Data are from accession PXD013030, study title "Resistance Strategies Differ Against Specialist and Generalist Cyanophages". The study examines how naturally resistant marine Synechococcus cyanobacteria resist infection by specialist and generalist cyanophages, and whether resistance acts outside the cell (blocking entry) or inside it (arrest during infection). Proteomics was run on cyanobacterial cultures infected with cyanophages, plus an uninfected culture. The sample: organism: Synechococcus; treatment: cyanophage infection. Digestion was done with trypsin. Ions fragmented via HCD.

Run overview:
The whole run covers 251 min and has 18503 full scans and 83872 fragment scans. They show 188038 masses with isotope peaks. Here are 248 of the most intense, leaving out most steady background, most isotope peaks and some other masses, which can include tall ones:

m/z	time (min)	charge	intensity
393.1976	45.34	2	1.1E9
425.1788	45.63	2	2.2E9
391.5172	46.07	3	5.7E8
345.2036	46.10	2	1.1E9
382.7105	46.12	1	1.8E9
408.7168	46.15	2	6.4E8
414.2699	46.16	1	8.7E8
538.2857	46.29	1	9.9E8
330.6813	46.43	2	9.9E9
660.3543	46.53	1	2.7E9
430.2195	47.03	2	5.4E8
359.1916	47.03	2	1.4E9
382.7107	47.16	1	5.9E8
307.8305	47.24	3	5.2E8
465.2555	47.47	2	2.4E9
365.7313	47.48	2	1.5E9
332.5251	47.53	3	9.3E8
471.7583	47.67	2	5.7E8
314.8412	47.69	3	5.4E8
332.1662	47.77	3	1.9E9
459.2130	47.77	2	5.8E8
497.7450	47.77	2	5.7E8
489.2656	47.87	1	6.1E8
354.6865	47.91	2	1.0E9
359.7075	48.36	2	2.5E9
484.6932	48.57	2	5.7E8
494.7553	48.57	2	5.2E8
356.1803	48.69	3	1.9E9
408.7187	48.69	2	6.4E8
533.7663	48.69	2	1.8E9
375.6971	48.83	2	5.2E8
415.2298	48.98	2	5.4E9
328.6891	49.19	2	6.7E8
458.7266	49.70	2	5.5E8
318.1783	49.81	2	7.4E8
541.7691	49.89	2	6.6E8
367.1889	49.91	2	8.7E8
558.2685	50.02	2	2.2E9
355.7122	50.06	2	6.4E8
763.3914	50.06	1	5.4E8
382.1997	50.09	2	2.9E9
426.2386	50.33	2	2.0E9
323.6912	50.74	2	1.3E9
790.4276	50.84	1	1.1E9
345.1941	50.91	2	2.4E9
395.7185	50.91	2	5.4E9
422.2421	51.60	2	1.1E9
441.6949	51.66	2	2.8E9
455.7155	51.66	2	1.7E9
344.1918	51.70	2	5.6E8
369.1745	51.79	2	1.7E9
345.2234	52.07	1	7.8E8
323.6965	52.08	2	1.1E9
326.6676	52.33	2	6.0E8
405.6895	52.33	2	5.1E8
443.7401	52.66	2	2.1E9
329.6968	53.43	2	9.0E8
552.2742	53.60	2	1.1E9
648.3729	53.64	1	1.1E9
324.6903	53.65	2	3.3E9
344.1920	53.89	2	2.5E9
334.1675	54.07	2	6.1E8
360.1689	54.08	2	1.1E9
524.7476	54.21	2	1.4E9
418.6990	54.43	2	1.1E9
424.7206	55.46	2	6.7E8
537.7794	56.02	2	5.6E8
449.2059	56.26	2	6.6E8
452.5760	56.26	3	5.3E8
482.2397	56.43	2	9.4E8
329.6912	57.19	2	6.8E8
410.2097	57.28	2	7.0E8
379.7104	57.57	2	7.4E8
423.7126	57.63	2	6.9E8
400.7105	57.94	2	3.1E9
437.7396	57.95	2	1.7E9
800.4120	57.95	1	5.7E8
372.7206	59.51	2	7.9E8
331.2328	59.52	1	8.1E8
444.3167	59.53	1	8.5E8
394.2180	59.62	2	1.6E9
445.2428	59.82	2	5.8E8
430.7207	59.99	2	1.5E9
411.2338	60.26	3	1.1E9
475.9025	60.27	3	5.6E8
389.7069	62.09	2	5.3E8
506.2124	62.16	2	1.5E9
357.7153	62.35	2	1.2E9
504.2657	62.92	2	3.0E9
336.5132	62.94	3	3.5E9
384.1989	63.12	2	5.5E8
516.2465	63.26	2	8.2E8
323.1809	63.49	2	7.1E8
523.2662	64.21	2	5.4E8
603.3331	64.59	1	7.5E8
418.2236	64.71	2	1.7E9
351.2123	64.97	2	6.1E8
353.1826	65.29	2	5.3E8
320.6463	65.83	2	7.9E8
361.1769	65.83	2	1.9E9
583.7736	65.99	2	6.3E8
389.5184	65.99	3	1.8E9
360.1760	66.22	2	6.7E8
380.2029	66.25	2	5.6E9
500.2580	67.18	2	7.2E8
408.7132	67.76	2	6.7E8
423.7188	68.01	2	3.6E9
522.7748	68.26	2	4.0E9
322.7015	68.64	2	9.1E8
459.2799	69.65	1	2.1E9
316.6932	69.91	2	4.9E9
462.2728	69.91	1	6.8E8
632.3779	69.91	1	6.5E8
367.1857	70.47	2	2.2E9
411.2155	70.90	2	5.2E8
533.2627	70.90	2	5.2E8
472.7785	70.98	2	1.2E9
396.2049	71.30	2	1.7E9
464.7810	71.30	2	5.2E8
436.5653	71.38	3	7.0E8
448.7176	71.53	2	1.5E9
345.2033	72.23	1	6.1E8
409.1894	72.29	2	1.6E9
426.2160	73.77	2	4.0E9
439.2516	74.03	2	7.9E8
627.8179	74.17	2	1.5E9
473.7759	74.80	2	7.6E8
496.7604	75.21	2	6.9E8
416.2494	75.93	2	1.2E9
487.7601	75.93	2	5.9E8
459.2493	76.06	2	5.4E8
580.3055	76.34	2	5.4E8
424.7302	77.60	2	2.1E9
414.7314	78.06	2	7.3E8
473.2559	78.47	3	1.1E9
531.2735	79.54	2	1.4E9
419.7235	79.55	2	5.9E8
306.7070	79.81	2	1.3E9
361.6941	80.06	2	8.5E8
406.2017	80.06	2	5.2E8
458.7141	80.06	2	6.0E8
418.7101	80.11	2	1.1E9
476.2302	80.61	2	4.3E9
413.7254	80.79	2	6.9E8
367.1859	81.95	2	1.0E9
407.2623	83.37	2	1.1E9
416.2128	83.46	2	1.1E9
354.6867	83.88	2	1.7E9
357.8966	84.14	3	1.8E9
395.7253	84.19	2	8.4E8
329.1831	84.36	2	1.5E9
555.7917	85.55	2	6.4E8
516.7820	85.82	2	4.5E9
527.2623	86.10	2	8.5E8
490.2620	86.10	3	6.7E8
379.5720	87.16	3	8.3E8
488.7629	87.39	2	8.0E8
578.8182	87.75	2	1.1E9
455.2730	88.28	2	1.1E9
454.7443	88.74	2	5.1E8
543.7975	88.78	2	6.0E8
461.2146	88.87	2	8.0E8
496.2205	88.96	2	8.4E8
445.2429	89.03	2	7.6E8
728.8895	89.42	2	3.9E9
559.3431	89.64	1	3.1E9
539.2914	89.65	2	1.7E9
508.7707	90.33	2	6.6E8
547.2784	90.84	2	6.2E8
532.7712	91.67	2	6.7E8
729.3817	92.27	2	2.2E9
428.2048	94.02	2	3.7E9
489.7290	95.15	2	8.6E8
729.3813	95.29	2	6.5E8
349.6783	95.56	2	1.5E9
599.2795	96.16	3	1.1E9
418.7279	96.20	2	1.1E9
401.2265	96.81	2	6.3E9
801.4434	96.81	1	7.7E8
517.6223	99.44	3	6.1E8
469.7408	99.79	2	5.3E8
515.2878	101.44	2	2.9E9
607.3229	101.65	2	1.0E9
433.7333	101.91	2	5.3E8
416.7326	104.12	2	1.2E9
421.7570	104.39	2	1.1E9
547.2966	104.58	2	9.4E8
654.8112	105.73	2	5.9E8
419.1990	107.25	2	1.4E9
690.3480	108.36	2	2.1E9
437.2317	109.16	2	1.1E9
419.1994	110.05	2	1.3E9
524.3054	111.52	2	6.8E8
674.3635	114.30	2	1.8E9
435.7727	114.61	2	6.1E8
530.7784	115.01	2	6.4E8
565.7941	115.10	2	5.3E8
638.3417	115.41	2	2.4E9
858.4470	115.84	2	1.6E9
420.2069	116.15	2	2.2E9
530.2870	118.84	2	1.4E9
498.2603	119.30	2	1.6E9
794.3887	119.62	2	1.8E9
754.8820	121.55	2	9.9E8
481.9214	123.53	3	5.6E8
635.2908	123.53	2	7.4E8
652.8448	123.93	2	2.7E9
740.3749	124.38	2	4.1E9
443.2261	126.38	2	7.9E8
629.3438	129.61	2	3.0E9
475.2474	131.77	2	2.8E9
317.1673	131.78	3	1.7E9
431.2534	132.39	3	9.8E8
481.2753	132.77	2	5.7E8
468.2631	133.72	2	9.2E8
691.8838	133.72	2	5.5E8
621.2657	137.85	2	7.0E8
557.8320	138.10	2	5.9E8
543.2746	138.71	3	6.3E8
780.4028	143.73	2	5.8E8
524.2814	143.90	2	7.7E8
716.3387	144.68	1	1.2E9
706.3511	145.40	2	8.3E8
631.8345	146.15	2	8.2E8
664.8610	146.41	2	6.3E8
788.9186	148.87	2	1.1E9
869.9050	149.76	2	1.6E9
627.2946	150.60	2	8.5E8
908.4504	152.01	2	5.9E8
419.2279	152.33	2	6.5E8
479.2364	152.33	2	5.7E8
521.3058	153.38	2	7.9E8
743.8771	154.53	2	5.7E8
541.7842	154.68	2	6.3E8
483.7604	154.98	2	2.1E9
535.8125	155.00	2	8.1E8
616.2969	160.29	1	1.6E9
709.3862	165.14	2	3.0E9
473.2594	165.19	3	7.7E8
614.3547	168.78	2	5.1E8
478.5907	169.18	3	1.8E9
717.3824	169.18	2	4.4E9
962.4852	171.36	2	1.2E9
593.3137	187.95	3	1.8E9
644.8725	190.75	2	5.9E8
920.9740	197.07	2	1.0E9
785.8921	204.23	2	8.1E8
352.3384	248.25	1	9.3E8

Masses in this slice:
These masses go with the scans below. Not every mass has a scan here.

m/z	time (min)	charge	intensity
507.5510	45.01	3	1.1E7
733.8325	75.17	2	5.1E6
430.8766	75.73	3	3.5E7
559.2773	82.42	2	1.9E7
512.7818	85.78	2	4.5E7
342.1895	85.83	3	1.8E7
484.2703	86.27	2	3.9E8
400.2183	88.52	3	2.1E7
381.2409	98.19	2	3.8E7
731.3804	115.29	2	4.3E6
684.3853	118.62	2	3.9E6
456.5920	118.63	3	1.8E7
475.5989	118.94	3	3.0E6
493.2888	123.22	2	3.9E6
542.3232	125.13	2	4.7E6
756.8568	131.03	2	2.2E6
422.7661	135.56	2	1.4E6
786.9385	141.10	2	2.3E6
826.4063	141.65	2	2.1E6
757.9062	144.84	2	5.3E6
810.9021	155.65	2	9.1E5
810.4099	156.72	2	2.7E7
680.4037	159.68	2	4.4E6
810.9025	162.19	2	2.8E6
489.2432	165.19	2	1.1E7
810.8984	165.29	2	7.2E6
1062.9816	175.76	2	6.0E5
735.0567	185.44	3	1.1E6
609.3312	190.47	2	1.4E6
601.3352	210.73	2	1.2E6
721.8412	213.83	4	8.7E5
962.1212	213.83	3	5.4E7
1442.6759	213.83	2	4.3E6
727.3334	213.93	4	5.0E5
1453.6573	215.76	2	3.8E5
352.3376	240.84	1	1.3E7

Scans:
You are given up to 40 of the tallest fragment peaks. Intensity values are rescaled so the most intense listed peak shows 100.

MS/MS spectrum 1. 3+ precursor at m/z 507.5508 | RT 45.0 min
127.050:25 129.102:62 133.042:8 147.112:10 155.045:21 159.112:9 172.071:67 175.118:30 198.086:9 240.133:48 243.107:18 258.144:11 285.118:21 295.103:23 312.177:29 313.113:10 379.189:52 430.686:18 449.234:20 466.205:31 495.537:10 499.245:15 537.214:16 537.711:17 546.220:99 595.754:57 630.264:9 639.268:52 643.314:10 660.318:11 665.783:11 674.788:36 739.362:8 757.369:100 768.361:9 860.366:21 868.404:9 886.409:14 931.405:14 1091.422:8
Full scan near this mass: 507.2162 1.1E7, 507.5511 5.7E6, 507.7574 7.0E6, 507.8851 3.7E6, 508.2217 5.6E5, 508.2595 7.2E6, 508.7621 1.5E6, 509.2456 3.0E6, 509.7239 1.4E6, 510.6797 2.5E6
Candidate: GNASVC(+57.02)AGC(+57.02)GHHHR with an M+1 precursor (prob. 99%)
Ions assigned: immonium C(cam) = 133.042, b2-NH3 = 155.045, b2 = 172.071, y1 = 175.118, int(ASV-H2O) = 240.133, b3 = 243.107, int(ASV) = 258.144, y2 = 312.177, b4-NH3 = 313.113, y7++ = 430.686, y3 = 449.234, y8++ = 466.205, y9-NH3++ = 537.711, y9++ = 546.220, y10++ = 595.754, y11-H2O++ = 630.264, y11++ = 639.268, y5 = 643.314, y12-H2O++ = 665.783, y12++ = 674.788, y7 = 860.366, y8 = 931.405, y9 = 1091.422

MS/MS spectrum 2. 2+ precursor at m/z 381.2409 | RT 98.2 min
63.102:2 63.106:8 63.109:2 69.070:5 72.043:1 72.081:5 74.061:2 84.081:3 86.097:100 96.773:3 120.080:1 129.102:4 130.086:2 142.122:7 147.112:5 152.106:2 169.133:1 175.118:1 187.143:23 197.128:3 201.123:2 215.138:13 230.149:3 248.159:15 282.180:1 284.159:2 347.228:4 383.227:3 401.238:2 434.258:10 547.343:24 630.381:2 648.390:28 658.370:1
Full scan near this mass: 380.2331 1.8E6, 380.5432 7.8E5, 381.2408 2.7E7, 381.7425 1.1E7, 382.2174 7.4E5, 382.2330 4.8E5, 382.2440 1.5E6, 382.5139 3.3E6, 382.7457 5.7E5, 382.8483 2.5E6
Candidate: none found

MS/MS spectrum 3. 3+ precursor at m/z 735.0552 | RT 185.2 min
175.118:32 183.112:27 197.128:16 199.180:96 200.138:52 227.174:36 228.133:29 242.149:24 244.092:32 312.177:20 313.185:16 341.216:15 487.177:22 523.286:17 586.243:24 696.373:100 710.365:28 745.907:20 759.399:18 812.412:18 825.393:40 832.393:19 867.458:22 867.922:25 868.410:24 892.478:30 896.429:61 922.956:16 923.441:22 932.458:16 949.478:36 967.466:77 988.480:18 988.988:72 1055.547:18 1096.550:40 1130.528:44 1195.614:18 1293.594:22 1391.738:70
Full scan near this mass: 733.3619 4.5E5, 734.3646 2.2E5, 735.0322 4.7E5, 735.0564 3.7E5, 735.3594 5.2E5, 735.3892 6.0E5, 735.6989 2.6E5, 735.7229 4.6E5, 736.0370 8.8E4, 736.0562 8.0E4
Candidate: LIDQDQVPVVFGGWTSASRK (prob. 90%)
Ions assigned: int(VP) = 197.128, a2 = 199.180, b2 = 227.174, int(DQ) = 244.092, int(DQDQ) = 487.177, y13++ = 696.373, y14++ = 745.907, b7 = 812.412, y17-NH3++ = 922.956, y9-NH3 = 932.458, y9 = 949.478, y18++ = 988.988, y10 = 1096.550, y11 = 1195.614, y13 = 1391.738
Probable second peptide in the scan: QVLQALEQYYAADNANVHR, 3+, precursor 735.03. Ions: y1 = 175.118, b2 = 228.133, y2 = 312.177, b3 = 341.216, y6 = 710.365, y7 = 825.393, y8 = 896.429, y9 = 967.466, y10 = 1130.528, y11 = 1293.594

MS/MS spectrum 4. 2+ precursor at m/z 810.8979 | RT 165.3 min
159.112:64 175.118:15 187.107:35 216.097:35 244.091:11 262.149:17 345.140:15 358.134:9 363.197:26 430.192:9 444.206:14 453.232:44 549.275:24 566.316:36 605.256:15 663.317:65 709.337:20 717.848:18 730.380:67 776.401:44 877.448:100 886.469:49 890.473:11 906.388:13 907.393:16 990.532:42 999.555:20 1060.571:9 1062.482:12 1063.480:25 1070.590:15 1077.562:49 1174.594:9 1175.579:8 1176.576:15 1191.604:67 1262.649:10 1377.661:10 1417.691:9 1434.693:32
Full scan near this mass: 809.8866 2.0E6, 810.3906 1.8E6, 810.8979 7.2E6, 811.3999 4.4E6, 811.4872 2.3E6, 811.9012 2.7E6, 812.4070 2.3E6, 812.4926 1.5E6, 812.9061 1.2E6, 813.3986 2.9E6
Candidate: SVGN(+0.98)ANSLTINWTSR (prob. 98%)
Ions assigned: a2 = 159.112, y1 = 175.118, b2 = 187.107, int(GN(+0.98)A) = 244.091, y2 = 262.149, int(GN(+0.98)AN) = 358.134, y3 = 363.197, b5 = 430.192, y4 = 549.275, y5 = 663.317, y13-NH3++ = 709.337, y13++ = 717.848, y6 = 776.401, y7 = 877.448, y8 = 990.532, y9 = 1077.562, y10 = 1191.604, y11 = 1262.649, y12 = 1377.661, y13 = 1434.693

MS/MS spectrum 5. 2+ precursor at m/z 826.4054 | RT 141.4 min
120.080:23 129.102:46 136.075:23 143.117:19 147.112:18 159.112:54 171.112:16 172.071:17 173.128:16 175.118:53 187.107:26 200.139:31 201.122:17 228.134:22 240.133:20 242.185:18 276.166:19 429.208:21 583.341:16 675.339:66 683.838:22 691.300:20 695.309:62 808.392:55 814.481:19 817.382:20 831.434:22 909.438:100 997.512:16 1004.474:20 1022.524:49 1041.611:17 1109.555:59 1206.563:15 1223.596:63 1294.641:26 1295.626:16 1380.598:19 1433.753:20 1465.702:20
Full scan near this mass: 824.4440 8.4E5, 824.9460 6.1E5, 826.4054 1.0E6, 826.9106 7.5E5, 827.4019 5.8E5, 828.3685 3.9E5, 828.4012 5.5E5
Against scan 4, the neutral mass is about 31.01 Da heavier. The peaks in common include that scan's b2 and y1. Moved by the same mass: that scan's y13 to 1465.702.
Candidate: SVGNANSLTINW(+31.99)TSR (prob. 85%)
Ions assigned: a2 = 159.112, int(GN) = 172.071, int(SL-CO) = 173.128, y1 = 175.118, b2 = 187.107, int(IN-CO) = 200.139, int(SL) = 201.122, int(IN) = 228.134, b5 = 429.208, y5 = 695.309, y6 = 808.392, y7 = 909.438, y8 = 1022.524, y9 = 1109.555, y10-NH3 = 1206.563, y10 = 1223.596, y11 = 1294.641, y13 = 1465.702

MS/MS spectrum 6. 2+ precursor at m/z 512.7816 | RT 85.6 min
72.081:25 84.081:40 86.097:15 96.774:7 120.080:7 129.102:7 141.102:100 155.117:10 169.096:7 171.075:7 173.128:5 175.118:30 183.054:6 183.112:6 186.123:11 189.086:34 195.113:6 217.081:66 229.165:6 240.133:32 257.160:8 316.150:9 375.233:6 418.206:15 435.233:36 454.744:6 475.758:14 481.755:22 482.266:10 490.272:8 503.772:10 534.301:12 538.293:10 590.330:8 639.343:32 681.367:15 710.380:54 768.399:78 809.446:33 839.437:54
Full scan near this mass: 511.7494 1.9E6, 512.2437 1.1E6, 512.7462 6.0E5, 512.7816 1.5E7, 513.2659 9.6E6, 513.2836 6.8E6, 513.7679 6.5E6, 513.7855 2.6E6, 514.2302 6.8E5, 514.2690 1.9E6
Candidate: K(+57.02)ASFVPYR (prob. 45%) or (+57.02)-KASFVPYR (prob. 45%)
The site of the modification is ambiguous.
Ions assigned, taking the likeliest candidate: immonium V = 72.081, immonium F = 120.080, y1 = 175.118, a2 = 229.165, b2-NH3 = 240.133, b2 = 257.160, y3-NH3 = 418.206, y3 = 435.233, precursor-H2O++ = 503.772, y4 = 534.301, b5 = 590.330, y5 = 681.367, y6 = 768.399, y7 = 839.437

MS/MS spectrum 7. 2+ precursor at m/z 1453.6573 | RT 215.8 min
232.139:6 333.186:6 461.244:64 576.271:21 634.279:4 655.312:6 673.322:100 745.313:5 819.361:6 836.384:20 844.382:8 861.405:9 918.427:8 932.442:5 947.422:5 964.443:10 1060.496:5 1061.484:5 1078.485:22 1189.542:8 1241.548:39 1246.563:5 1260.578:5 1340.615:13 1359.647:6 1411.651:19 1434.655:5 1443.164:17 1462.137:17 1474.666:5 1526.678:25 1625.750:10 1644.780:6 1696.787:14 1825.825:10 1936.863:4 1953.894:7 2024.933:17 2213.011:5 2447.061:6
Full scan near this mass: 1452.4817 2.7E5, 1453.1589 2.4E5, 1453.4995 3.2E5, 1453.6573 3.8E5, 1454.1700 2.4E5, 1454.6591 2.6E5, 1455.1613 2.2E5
Candidate: no peptide assigned

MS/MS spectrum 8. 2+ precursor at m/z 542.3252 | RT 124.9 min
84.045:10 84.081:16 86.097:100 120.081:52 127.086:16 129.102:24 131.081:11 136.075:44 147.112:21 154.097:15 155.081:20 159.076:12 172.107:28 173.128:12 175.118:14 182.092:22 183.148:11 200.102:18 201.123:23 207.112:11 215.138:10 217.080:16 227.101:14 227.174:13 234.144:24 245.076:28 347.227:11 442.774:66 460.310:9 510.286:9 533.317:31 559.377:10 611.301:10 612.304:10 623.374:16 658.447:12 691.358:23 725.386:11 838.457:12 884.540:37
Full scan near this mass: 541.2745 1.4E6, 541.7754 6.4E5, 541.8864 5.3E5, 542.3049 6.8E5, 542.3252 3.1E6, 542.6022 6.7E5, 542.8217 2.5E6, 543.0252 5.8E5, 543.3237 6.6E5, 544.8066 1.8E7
Candidate: QAPEVVLISK (prob. 99%)
Ions assigned: immonium E-H2O = 84.045, immonium K-NH3 = 84.081, immonium L/I = 86.097, y1-H2O = 129.102, y1 = 147.112, a2 = 172.107, int(IS-CO) = 173.128, b2-H2O = 182.092, b2 = 200.102, int(IS) = 201.123, int(PE) = 227.101, int(LI) = 227.174, y2 = 234.144, y3 = 347.227, y8++ = 442.774, y4 = 460.310, precursor-H2O++ = 533.317, y5 = 559.377, y6 = 658.447, y8 = 884.540

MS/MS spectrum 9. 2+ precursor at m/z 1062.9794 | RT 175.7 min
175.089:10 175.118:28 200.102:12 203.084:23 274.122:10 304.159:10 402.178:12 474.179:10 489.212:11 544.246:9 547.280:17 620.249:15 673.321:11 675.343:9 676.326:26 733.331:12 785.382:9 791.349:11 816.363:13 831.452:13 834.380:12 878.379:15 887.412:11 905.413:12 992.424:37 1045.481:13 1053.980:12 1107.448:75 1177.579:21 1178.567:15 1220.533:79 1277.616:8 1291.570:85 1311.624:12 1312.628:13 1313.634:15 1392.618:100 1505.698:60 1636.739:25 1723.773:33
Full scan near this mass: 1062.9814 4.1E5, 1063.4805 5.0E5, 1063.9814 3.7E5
Candidate: AMAQSMLTALDNSDEGSVER (prob. 99%)
Ions assigned: a2 = 175.089, y1 = 175.118, int(AQ) = 200.102, b2 = 203.084, b3 = 274.122, y2 = 304.159, b4 = 402.178, b5 = 489.212, y5 = 547.280, b6 = 620.249, y6 = 676.326, b7 = 733.331, y7 = 791.349, b8-H2O = 816.363, b8 = 834.380, y8 = 878.379, b9-H2O = 887.412, b9 = 905.413, y9 = 992.424, y10 = 1107.448, y11 = 1220.533, y12 = 1291.570, y13 = 1392.618, y14 = 1505.698, y15 = 1636.739, y16 = 1723.773

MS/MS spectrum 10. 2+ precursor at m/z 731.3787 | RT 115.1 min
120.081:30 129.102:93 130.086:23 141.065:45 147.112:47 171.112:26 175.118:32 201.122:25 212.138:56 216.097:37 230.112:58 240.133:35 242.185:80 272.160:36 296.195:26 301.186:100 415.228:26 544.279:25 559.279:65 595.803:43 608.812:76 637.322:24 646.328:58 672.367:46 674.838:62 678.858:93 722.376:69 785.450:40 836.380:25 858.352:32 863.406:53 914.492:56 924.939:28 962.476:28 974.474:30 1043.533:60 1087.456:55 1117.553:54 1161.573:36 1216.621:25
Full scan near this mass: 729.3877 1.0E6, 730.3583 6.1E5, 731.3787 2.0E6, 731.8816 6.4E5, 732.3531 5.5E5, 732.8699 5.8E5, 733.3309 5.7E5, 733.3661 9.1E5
Candidate: LGTFEELKENPGK (prob. 99%)
Ions assigned: immonium F = 120.081, y1-H2O = 129.102, y1-NH3 = 130.086, y1 = 147.112, b2 = 171.112, int(LK) = 242.185, b3 = 272.160, y3 = 301.186, y4 = 415.228, y10++ = 595.803, y11-H2O++ = 637.322, y11++ = 646.328, y6 = 672.367, y12++ = 674.838, precursor-H2O++ = 722.376, y7 = 785.450, y8 = 914.492, y9 = 1043.533, b10 = 1161.573

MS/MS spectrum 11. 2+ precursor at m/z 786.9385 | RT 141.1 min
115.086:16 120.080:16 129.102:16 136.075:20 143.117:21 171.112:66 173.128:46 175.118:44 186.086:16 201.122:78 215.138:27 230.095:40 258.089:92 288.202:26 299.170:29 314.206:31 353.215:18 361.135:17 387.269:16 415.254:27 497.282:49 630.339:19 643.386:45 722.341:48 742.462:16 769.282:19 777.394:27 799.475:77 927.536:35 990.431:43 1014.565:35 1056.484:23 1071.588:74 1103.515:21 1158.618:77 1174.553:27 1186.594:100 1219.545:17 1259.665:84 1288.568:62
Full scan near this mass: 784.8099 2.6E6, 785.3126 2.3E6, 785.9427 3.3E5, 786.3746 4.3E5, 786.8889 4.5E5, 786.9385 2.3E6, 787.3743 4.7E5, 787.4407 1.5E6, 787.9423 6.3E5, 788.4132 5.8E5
Candidate: SLITSGSQGVNAAVIR (prob. 99%)
Ions assigned: int(AV-CO) = 143.117, int(AV) = 171.112, a2 = 173.128, y1 = 175.118, int(QG) = 186.086, b2 = 201.122, int(IT) = 215.138, y2 = 288.202, b3 = 314.206, y3 = 387.269, b4 = 415.254, y13++ = 630.339, y6 = 643.386, y8 = 799.475, y9 = 927.536, y10 = 1014.565, y11 = 1071.588, y12 = 1158.618, b13 = 1186.594, y13 = 1259.665

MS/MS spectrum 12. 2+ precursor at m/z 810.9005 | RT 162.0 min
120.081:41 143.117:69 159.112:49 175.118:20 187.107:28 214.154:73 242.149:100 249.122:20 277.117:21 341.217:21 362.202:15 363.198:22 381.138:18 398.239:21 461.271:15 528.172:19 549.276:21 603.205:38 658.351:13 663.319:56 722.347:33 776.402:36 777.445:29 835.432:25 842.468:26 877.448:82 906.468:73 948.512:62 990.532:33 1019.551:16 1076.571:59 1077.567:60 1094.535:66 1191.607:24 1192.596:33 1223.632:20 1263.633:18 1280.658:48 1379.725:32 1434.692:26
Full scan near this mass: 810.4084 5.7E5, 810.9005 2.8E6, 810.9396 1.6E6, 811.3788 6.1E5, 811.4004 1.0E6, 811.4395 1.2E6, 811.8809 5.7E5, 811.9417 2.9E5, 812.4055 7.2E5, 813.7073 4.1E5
Same precursor as scan 4, but 3 min earlier. A modification may sit on another residue here, which would move the fragments between the two sites. Shared peaks include that scan's y3, y4, y5, y6, y7, y8, y9 and y13.
Candidate: SVGNAN(+0.98)SLTINWTSR (prob. 90%) or SVGN(+0.98)ANSLTINWTSR (prob. 10%)
The site of the modification is ambiguous.
Ions assigned, taking the likeliest candidate: a2 = 159.112, y1 = 175.118, b2 = 187.107, y3 = 363.198, y4 = 549.276, y5 = 663.319, y6 = 776.402, y7 = 877.448, y8 = 990.532, y9 = 1077.567, y10 = 1192.596, y11 = 1263.633, y13 = 1434.692

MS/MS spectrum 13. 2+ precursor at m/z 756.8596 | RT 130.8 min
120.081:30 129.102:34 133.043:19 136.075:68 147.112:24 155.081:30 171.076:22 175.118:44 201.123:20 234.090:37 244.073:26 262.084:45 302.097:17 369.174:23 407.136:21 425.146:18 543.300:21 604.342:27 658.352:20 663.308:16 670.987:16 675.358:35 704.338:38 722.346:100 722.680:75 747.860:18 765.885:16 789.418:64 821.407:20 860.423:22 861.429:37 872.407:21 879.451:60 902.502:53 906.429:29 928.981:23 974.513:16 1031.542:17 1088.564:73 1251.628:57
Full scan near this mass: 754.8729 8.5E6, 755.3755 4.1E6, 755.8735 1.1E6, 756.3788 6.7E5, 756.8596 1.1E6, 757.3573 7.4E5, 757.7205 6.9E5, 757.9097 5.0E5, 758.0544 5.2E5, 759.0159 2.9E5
Candidate: C(+57.02)TYGELNASQLTR (prob. 99%)
Ions assigned: a1 = 133.043, immonium Y = 136.075, y1 = 175.118, a2 = 234.090, b2-H2O = 244.073, b2 = 262.084, b3-H2O = 407.136, b3 = 425.146, y5 = 604.342, y6-NH3 = 658.352, y7 = 789.418, y8 = 902.502, y9 = 1031.542, y10 = 1088.564, y11 = 1251.628

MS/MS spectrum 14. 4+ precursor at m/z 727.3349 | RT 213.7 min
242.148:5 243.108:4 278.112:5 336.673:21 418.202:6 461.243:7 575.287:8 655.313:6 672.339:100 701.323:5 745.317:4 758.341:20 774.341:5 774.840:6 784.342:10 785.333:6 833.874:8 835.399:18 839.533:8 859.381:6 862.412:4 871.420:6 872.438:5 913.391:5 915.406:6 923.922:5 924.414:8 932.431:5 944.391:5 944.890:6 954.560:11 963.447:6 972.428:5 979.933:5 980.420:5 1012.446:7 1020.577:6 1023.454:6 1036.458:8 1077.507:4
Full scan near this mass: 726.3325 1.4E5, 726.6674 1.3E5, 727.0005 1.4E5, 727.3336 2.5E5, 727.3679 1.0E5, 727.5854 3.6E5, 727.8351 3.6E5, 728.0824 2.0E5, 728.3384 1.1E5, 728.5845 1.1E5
Candidate: LAGNYDQVAQEAVDAVYNQYPNGATGR + a sodium ion in place of a proton (+21.982 Da) (site open) (prob. 40%)
Ions assigned: b3 = 242.148, int(NQ) = 243.108, int(NY) = 278.112, y7++ = 336.673, y8++ = 418.202, y5 = 461.243, y6 = 575.287, y7-NH3 = 655.313, y7 = 672.339, b7-NH3 = 745.317, y14++ = 774.341, y14++ isotope = 774.840, y8 = 835.399, y16++ = 859.381, b9-NH3 = 915.406, y17++ = 923.922, b9 = 932.431, y9 = 963.447, y19++ = 1023.454, y10 = 1077.507

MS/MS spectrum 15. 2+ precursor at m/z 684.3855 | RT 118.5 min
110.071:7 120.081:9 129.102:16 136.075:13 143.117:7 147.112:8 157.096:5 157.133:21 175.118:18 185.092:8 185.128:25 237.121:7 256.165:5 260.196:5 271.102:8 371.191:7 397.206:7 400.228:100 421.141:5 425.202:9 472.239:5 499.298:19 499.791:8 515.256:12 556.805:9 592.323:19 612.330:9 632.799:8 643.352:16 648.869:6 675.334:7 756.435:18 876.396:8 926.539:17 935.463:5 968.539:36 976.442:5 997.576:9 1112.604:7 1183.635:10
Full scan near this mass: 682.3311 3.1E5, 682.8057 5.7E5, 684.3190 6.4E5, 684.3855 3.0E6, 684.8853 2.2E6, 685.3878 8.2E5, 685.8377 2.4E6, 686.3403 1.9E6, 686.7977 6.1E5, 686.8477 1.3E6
Candidate: ALADAGLLKDPQR (prob. 99%)
Ions assigned: a2 = 157.133, y1 = 175.118, b2 = 185.128, b3 = 256.165, b4 = 371.191, y3 = 400.228, y4 = 515.256, y10++ = 556.805, y11++ = 592.323, b7 = 612.330, y5 = 643.352, y12++ = 648.869, y6 = 756.435, y8 = 926.539, b10 = 968.539, y9 = 997.576, y10 = 1112.604, y11 = 1183.635

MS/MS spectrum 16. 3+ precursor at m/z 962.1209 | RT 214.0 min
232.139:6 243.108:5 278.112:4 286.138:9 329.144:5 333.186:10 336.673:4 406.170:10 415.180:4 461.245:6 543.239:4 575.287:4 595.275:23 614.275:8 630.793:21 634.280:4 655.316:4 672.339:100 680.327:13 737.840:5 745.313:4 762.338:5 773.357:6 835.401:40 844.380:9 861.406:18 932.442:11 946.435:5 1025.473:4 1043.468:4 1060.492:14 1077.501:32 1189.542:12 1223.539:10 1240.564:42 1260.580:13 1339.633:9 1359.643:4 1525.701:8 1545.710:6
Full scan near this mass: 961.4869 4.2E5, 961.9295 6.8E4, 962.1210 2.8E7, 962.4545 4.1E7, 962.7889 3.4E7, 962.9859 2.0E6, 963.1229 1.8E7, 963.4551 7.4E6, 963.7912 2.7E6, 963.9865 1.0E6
Candidate: LAGNYDQVAQEAVDAVYNQYPNGATGR (prob. 99%)
Ions assigned: y2 = 232.139, int(NQ) = 243.108, int(NY) = 278.112, int(AVD) = 286.138, int(AQE) = 329.144, y3 = 333.186, y7++ = 336.673, int(YNQ) = 406.170, int(EAVD) = 415.180, y5 = 461.245, y6 = 575.287, b6 = 634.280, y7-NH3 = 655.316, y7 = 672.339, b7-NH3 = 745.313, b7 = 762.338, y8 = 835.401, b8-NH3 = 844.380, b8 = 861.406, b9 = 932.442, y9-NH3 = 946.435, b10-NH3 = 1043.468, b10 = 1060.492, y10 = 1077.501, b11 = 1189.542, y11-NH3 = 1223.539, y11 = 1240.564, b12 = 1260.580, y12 = 1339.633, b13 = 1359.643, y14 = 1525.701, b15 = 1545.710

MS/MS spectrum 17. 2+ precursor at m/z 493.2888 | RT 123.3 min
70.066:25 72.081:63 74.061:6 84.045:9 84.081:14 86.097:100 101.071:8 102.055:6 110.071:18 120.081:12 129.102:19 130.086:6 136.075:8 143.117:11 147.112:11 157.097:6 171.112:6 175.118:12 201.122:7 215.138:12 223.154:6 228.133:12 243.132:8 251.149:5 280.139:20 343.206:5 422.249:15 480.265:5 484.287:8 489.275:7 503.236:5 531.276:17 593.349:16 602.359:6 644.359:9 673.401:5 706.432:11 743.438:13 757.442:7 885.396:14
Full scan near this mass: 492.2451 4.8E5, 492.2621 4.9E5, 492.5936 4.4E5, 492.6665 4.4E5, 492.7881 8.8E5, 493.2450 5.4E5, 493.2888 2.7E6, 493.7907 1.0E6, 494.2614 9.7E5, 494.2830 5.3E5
Candidate: QALALSINR (prob. 65%)
Ions assigned: immonium Q-NH3 = 84.045, immonium L/I = 86.097, a1 = 101.071, y1 = 175.118, precursor-H2O++ = 484.287, y4 = 489.275, y5 = 602.359, y6 = 673.401

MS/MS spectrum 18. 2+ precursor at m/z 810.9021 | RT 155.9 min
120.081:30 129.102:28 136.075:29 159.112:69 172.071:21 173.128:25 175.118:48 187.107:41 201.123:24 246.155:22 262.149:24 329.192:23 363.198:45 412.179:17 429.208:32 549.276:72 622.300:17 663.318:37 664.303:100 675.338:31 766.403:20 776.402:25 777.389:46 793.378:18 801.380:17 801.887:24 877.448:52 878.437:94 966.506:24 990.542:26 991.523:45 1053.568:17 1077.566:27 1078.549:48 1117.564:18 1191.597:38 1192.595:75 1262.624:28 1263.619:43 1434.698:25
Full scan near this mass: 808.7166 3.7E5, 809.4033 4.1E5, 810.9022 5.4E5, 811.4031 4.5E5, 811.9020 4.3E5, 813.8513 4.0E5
Same precursor as scan 12, but 6 min earlier. A modification may sit on another residue here, which would move the fragments between the two sites. Recurring here: that scan's b2, y1, y3, y4, y10, y11 and y13.
Candidate: SVGNANSLTIN(+0.98)WTSR (prob. 85%) or SVGNAN(+0.98)SLTINWTSR (prob. 10%)
The site of the modification is ambiguous.
Ions assigned, taking the likeliest candidate: a2 = 159.112, int(GN) = 172.071, int(SL-CO) = 173.128, y1 = 175.118, b2 = 187.107, int(SL) = 201.123, y2 = 262.149, y3 = 363.198, b5-NH3 = 412.179, b5 = 429.208, y4 = 549.276, y5 = 664.303, y6 = 777.389, precursor-H2O++ = 801.887, y7 = 878.437, y8 = 991.523, y9 = 1078.549, y10 = 1192.595, y11 = 1263.619, y13 = 1434.698

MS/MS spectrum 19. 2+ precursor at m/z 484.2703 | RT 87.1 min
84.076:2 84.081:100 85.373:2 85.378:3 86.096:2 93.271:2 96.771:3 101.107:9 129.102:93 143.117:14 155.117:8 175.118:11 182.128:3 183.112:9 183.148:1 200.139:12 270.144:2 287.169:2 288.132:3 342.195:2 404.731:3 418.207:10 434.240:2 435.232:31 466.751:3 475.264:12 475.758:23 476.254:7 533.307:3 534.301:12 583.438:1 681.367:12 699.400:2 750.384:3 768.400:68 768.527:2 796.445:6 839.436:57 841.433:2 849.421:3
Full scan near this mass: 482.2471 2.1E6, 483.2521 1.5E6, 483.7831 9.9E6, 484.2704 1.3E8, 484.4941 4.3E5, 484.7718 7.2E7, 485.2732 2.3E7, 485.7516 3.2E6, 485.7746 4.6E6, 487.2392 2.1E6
Candidate: KASFVPYR (prob. 99%)
Ions assigned: immonium K-NH3 = 84.081, a1 = 101.107, y1 = 175.118, b2-H2O = 182.128, b2-NH3 = 183.112, b2 = 200.139, b3-NH3 = 270.144, b3 = 287.169, y3-NH3 = 418.207, b4 = 434.240, y3 = 435.232, precursor-H2O++ = 475.264, precursor-NH3++ = 475.758, b5 = 533.307, y4 = 534.301, y5 = 681.367, y6-H2O = 750.384, y6 = 768.400, y7 = 839.436

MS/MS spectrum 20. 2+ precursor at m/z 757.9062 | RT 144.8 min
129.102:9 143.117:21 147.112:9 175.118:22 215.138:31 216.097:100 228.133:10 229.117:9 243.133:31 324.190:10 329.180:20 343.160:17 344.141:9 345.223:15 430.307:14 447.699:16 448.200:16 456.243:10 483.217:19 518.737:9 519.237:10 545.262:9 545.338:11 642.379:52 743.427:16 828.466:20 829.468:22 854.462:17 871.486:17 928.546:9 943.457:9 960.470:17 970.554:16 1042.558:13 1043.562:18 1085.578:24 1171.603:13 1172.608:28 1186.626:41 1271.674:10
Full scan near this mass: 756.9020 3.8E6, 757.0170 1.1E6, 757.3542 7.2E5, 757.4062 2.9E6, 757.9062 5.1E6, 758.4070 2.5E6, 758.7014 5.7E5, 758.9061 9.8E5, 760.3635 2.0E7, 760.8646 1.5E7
Candidate: TNITDVQTPN(+0.98)GLLK (prob. 98%)
Ions assigned: y1-H2O = 129.102, y1 = 147.112, int(IT) = 215.138, b2 = 216.097, int(NI) = 228.133, b3 = 329.180, int(DVQ) = 343.160, y6 = 642.379, y7 = 743.427, y8-NH3 = 854.462, y8 = 871.486, y9 = 970.554, y10 = 1085.578, y11 = 1186.626

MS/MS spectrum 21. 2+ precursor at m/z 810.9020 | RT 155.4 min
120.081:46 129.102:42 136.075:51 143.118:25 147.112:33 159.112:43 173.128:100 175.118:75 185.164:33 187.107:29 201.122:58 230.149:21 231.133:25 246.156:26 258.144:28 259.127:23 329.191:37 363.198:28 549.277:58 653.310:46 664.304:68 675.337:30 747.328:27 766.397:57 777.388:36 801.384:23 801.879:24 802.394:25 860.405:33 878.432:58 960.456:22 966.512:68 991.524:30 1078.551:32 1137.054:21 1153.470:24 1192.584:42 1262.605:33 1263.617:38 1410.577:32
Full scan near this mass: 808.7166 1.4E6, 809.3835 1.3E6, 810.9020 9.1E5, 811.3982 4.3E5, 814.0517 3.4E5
Same precursor as scan 18 and at about the same time. Recurring here: scan 18's y4, y5, y6, y7, y8, y9, y10 and y11.
Candidate: SVGNANSLTIN(+0.98)WTSR (prob. 99%)
Ions assigned: a2 = 159.112, y1 = 175.118, b2 = 187.107, y3 = 363.198, y4 = 549.277, y5 = 664.304, y6 = 777.388, precursor-NH3++ = 802.394, y7 = 878.432, y8 = 991.524, y9 = 1078.551, y10 = 1192.584, y11 = 1263.617

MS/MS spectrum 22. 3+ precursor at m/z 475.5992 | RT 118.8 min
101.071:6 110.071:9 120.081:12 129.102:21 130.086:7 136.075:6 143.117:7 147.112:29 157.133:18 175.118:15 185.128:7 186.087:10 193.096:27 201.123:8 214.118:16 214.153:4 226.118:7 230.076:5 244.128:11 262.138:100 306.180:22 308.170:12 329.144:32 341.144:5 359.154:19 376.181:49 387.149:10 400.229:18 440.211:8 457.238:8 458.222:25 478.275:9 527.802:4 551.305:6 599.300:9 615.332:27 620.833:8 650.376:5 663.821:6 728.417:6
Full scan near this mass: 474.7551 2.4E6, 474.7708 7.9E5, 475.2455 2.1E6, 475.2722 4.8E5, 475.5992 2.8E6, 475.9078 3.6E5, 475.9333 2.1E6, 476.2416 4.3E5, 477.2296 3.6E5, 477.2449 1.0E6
Candidate: ALADAGLLK(+57.02)DPQR (prob. 30%) or ALADAGLLKD(+57.02)PQR (prob. 5%)
The site of the modification is ambiguous.
Ions assigned, taking the likeliest candidate: immonium Q = 101.071, a2 = 157.133, y1 = 175.118, b2 = 185.128, y3 = 400.229, y9++ = 527.802, y11++ = 620.833

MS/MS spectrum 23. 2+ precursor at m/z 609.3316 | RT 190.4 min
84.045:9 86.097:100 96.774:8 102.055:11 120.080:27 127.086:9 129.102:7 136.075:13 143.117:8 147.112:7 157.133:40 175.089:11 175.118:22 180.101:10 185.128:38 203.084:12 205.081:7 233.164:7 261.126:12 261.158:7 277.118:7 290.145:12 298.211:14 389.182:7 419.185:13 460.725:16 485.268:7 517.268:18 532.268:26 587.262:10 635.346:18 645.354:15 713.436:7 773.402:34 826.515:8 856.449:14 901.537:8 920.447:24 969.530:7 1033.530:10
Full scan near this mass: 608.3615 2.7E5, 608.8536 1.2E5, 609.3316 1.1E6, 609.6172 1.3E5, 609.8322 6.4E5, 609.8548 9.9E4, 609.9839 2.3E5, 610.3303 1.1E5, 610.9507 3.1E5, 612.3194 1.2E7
Candidate: ALLM(+15.99)QILEDR (prob. 99%)
Ions assigned: immonium E-H2O = 84.045, immonium L/I = 86.097, immonium E = 102.055, a2 = 157.133, y1 = 175.118, b2 = 185.128, int(LM(+15.99)) = 261.126, y2 = 290.145, b3 = 298.211, int(LM(+15.99)Q) = 389.182, y3 = 419.185, y7++ = 460.725, y8-CH4SO++ = 485.268, y8++ = 517.268, y4 = 532.268, y5 = 645.354, y7-CH4SO = 856.449, y7 = 920.447, y8-CH4SO = 969.530, y8 = 1033.530

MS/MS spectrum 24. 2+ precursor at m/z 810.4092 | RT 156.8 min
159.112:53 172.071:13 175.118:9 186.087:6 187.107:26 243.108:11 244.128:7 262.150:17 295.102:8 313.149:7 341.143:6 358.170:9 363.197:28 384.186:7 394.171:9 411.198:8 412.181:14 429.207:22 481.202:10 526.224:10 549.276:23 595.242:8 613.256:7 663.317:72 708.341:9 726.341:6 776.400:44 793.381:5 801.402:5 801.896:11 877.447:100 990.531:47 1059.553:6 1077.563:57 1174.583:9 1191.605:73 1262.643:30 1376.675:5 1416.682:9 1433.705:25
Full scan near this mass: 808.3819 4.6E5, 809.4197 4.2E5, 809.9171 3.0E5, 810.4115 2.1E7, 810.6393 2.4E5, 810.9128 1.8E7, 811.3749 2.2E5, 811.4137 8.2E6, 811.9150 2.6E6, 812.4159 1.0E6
Relative to scan 4, the neutral mass is about 0.98 Da lighter. Recurring here: scan 4's y4, y5, y6, y7, y8, y9, y10 and y11. Moved by the same mass: scan 4's b5 to 429.207, y12 to 1376.675, y13 to 1433.705.
Candidate: SVGNANSLTINWTSR (prob. 99%)
Ions assigned: a2 = 159.112, int(GN) = 172.071, y1 = 175.118, int(NA) = 186.087, b2 = 187.107, int(GNA) = 243.108, b3 = 244.128, y2 = 262.150, b4-NH3 = 341.143, b4 = 358.170, y3 = 363.197, b5-H2O = 411.198, b5-NH3 = 412.181, b5 = 429.207, b6-NH3 = 526.224, y4 = 549.276, b7-NH3 = 613.256, y5 = 663.317, b8-NH3 = 726.341, y6 = 776.400, precursor-H2O++ = 801.402, precursor-NH3++ = 801.896, y7 = 877.447, y8 = 990.531, y9-H2O = 1059.553, y9 = 1077.563, y10-NH3 = 1174.583, y10 = 1191.605, y11 = 1262.643, y12 = 1376.675, y13-NH3 = 1416.682, y13 = 1433.705

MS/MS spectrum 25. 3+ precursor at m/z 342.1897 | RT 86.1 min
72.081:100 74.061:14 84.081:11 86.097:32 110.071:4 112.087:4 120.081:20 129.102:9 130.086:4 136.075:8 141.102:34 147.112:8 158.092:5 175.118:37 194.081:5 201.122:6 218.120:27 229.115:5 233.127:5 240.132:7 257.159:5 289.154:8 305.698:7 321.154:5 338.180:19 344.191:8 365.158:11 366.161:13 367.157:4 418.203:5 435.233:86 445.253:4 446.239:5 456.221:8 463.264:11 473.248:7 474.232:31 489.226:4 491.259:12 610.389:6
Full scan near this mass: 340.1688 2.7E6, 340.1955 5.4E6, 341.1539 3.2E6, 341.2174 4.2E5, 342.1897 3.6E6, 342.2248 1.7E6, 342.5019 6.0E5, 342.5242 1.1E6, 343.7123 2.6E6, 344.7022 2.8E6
Compared with scan 19, this peptide measures about 57.02 Da heavier. Recurring here: that scan's y1 and y3. Moved by the same mass: that scan's b2 to 257.159, b3 to 344.191, b4 to 491.259.
Candidate: (+57.02)-KASFVPYR (prob. 65%) or K(+57.02)ASFVPYR (prob. 5%)
The site of the modification is ambiguous.
Ions assigned, taking the likeliest candidate: immonium V = 72.081, immonium K-NH3 = 84.081, immonium R-NH3 = 112.087, b2-H2O++ = 120.081, immonium Y = 136.075, y1-NH3 = 158.092, y1 = 175.118, y3++ = 218.120, b2-NH3 = 240.132, b2 = 257.159, y2-NH3 = 321.154, y2 = 338.180, b3 = 344.191, y3-NH3 = 418.203, y3 = 435.233, a4 = 463.264, b4-H2O = 473.248, b4-NH3 = 474.232, b4 = 491.259

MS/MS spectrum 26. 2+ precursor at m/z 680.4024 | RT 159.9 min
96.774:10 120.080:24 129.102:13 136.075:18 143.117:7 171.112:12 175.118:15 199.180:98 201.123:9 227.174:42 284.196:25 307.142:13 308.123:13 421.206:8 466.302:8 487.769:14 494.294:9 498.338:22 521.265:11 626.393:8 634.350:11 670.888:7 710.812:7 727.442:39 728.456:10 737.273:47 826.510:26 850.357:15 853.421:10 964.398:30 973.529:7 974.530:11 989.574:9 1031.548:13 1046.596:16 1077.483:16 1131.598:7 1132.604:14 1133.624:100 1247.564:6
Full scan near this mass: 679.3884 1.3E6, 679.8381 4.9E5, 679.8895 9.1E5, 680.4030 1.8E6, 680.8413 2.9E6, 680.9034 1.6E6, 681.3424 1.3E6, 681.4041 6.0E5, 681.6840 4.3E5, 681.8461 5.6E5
Candidate: IISGYVTQPLLR (prob. 99%)
Ions assigned: immonium Y = 136.075, y1 = 175.118, a2 = 199.180, int(IS) = 201.123, b2 = 227.174, int(SGY) = 308.123, int(ISGY) = 421.206, y4 = 498.338, y5 = 626.393, y6 = 727.442, y7 = 826.510, y8 = 989.574, y9 = 1046.596, y10 = 1133.624
Probable second peptide in the scan: IGLLNIGEEDC(+57.02)K, 2+, precursor 680.84. Ions: b2 = 171.112, b3 = 284.196, y2 = 307.142, y6 = 737.273, y7 = 850.357, y8 = 964.398, y9 = 1077.483

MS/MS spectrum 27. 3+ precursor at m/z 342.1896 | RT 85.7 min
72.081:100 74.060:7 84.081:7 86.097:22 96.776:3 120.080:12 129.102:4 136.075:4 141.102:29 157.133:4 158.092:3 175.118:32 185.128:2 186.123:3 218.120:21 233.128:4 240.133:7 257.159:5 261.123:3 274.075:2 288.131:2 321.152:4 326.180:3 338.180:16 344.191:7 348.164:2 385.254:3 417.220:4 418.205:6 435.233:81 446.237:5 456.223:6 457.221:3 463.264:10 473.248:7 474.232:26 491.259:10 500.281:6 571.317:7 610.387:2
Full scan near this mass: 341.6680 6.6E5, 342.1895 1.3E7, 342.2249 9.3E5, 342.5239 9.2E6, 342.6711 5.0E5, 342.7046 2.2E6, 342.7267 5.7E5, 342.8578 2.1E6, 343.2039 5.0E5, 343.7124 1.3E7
Compared with scan 19, this peptide measures about 57.02 Da heavier. Shared peaks include that scan's y1 and y3. Moved by the same mass: that scan's b2 to 257.159, b3 to 344.191, b4 to 491.259.
Candidate: (+57.02)-KASFVPYR (prob. 75%) or K(+57.02)ASFVPYR (prob. 10%)
The site of the modification is ambiguous.
Ions assigned, taking the likeliest candidate: immonium V = 72.081, immonium K-NH3 = 84.081, b2-H2O++ = 120.080, immonium Y = 136.075, y1-NH3 = 158.092, y1 = 175.118, b1 = 186.123, y3++ = 218.120, int(PY-CO) = 233.128, b2-NH3 = 240.133, b2 = 257.159, int(PY) = 261.123, y2-NH3 = 321.152, b3-H2O = 326.180, y2 = 338.180, b3 = 344.191, y3-H2O = 417.220, y3-NH3 = 418.205, y3 = 435.233, a4 = 463.264, b4-H2O = 473.248, b4-NH3 = 474.232, b4 = 491.259

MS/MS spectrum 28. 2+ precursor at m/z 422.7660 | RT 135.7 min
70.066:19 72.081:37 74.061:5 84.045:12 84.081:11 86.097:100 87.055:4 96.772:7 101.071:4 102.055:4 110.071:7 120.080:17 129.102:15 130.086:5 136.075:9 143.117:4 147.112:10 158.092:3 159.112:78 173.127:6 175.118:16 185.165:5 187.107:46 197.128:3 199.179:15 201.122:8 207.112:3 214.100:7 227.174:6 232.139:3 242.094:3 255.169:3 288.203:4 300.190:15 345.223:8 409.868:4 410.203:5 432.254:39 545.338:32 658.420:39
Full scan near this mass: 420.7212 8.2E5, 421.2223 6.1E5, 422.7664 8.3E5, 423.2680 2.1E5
Candidate: SVLLSIGR (prob. 99%)
Ions assigned: immonium V = 72.081, immonium L/I = 86.097, y1-NH3 = 158.092, a2 = 159.112, int(LS-CO) = 173.127, y1 = 175.118, b2 = 187.107, int(LL-CO) = 199.179, int(LS) = 201.122, int(LL) = 227.174, y2 = 232.139, b3 = 300.190, y3 = 345.223, y4 = 432.254, y5 = 545.338, y6 = 658.420

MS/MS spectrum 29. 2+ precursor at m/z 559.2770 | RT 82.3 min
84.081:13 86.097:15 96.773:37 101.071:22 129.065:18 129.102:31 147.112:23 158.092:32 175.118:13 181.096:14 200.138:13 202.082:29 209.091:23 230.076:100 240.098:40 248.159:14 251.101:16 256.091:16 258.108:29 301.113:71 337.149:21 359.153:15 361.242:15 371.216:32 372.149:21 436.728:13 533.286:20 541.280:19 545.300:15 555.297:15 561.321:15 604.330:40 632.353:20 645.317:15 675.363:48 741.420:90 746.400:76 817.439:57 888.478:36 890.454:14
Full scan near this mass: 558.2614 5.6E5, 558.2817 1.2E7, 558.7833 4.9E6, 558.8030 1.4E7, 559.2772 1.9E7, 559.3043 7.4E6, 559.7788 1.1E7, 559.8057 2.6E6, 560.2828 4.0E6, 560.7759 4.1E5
Candidate: (+57.02)-GDAAAAAGDLTK (prob. 70%) or GD(+57.02)AAAAAGDLTK (prob. 5%)
The site of the modification is ambiguous.
Ions assigned, taking the likeliest candidate: immonium K-NH3 = 84.081, immonium L/I = 86.097, int(AG-CO) = 101.071, int(AG) = 129.065, y1-H2O = 129.102, y1 = 147.112, a2 = 202.082, b2 = 230.076, y2 = 248.159, int(DAA) = 258.108, b3 = 301.113, y3 = 361.242, b4 = 372.149, y5 = 533.286, y6 = 604.330, y7 = 675.363, y8 = 746.400, y9 = 817.439, y10 = 888.478

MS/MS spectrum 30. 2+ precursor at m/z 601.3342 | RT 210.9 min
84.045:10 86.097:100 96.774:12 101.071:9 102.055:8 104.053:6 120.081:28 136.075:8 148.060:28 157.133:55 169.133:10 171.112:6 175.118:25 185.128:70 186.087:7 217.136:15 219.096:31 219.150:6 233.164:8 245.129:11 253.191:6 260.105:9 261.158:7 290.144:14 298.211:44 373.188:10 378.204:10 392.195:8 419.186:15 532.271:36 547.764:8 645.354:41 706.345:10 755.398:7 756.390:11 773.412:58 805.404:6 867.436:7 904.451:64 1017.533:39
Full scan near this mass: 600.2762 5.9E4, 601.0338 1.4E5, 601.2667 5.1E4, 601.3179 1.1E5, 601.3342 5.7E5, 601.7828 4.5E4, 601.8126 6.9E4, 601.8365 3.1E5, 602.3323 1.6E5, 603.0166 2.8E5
Compared with scan 23, this peptide measures about 15.99 Da lighter. The peaks in common include that scan's b2, b3, y1, y2, y3, y4 and y5. Moved by the same mass: scan 23's y7 to 904.451, y8 to 1017.533.
Candidate: ALLMQILEDR (prob. 99%)
Ions assigned: immonium E-H2O = 84.045, immonium L/I = 86.097, immonium Q = 101.071, immonium E = 102.055, immonium M = 104.053, a2 = 157.133, y1 = 175.118, b2 = 185.128, int(LM-CO) = 217.136, int(LM) = 245.129, int(MQ) = 260.105, y2 = 290.144, b3 = 298.211, int(LMQ) = 373.188, y6-H2O++ = 378.204, y3 = 419.186, y4 = 532.271, y5 = 645.354, y6-H2O = 755.398, y6-NH3 = 756.390, y6 = 773.412, y7 = 904.451, y8 = 1017.533

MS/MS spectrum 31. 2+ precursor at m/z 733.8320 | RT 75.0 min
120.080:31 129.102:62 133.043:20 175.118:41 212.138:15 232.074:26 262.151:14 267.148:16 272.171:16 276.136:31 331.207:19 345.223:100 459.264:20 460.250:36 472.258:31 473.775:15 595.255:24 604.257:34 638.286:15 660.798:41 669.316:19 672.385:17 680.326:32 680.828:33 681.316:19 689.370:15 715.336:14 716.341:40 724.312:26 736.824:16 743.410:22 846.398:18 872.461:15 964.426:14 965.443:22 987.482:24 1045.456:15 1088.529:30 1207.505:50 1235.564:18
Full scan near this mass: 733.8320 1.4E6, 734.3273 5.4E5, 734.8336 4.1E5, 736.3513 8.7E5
Candidate: KM(+15.99)PVTTGDC(+57.02)SNIAG (prob. 80%)
Ions assigned: immonium C(cam) = 133.043, b2-CH4SO = 212.138, b2 = 276.136, b4 = 472.258, b11-H2O++ = 595.255, b11++ = 604.257, b12++ = 660.798, b8 = 846.398, b11 = 1207.505

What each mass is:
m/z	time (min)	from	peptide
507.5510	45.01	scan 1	GNASVC(+57.02)AGC(+57.02)GHHHR with an M+1 precursor
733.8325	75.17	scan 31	KM(+15.99)PVTTGDC(+57.02)SNIAG (uncertain)
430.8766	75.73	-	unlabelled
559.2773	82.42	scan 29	(+57.02)-GDAAAAAGDLTK (uncertain)
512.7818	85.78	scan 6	K(+57.02)ASFVPYR (site uncertain)
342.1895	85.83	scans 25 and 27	(+57.02)-KASFVPYR (site uncertain)
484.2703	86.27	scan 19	KASFVPYR
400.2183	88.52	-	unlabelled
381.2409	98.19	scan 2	unlabelled
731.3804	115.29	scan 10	LGTFEELKENPGK
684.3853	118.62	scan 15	ALADAGLLKDPQR
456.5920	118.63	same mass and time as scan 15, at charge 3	ALADAGLLKDPQR
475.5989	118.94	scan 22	ALADAGLLK(+57.02)DPQR (only a guess)
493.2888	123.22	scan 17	QALALSINR (uncertain)
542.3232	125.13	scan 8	QAPEVVLISK
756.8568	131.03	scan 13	C(+57.02)TYGELNASQLTR
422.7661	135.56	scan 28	SVLLSIGR
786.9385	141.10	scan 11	SLITSGSQGVNAAVIR
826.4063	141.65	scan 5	SVGNANSLTINW(+31.99)TSR
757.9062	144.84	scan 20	TNITDVQTPN(+0.98)GLLK
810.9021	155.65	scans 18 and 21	SVGNANSLTIN(+0.98)WTSR
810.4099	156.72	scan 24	SVGNANSLTINWTSR
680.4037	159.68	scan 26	IISGYVTQPLLR
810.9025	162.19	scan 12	SVGNAN(+0.98)SLTINWTSR (site uncertain)
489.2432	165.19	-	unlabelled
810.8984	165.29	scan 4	SVGN(+0.98)ANSLTINWTSR
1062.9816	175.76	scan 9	AMAQSMLTALDNSDEGSVER
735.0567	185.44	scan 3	LIDQDQVPVVFGGWTSASRK
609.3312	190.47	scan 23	ALLM(+15.99)QILEDR
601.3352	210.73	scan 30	ALLMQILEDR
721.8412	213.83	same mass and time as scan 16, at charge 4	LAGNYDQVAQEAVDAVYNQYPNGATGR
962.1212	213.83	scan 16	LAGNYDQVAQEAVDAVYNQYPNGATGR
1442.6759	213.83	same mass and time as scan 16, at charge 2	LAGNYDQVAQEAVDAVYNQYPNGATGR
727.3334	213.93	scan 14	LAGNYDQVAQEAVDAVYNQYPNGATGR plus a sodium ion in place of a proton (+21.982 Da), site not determined (only a guess)
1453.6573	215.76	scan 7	unlabelled
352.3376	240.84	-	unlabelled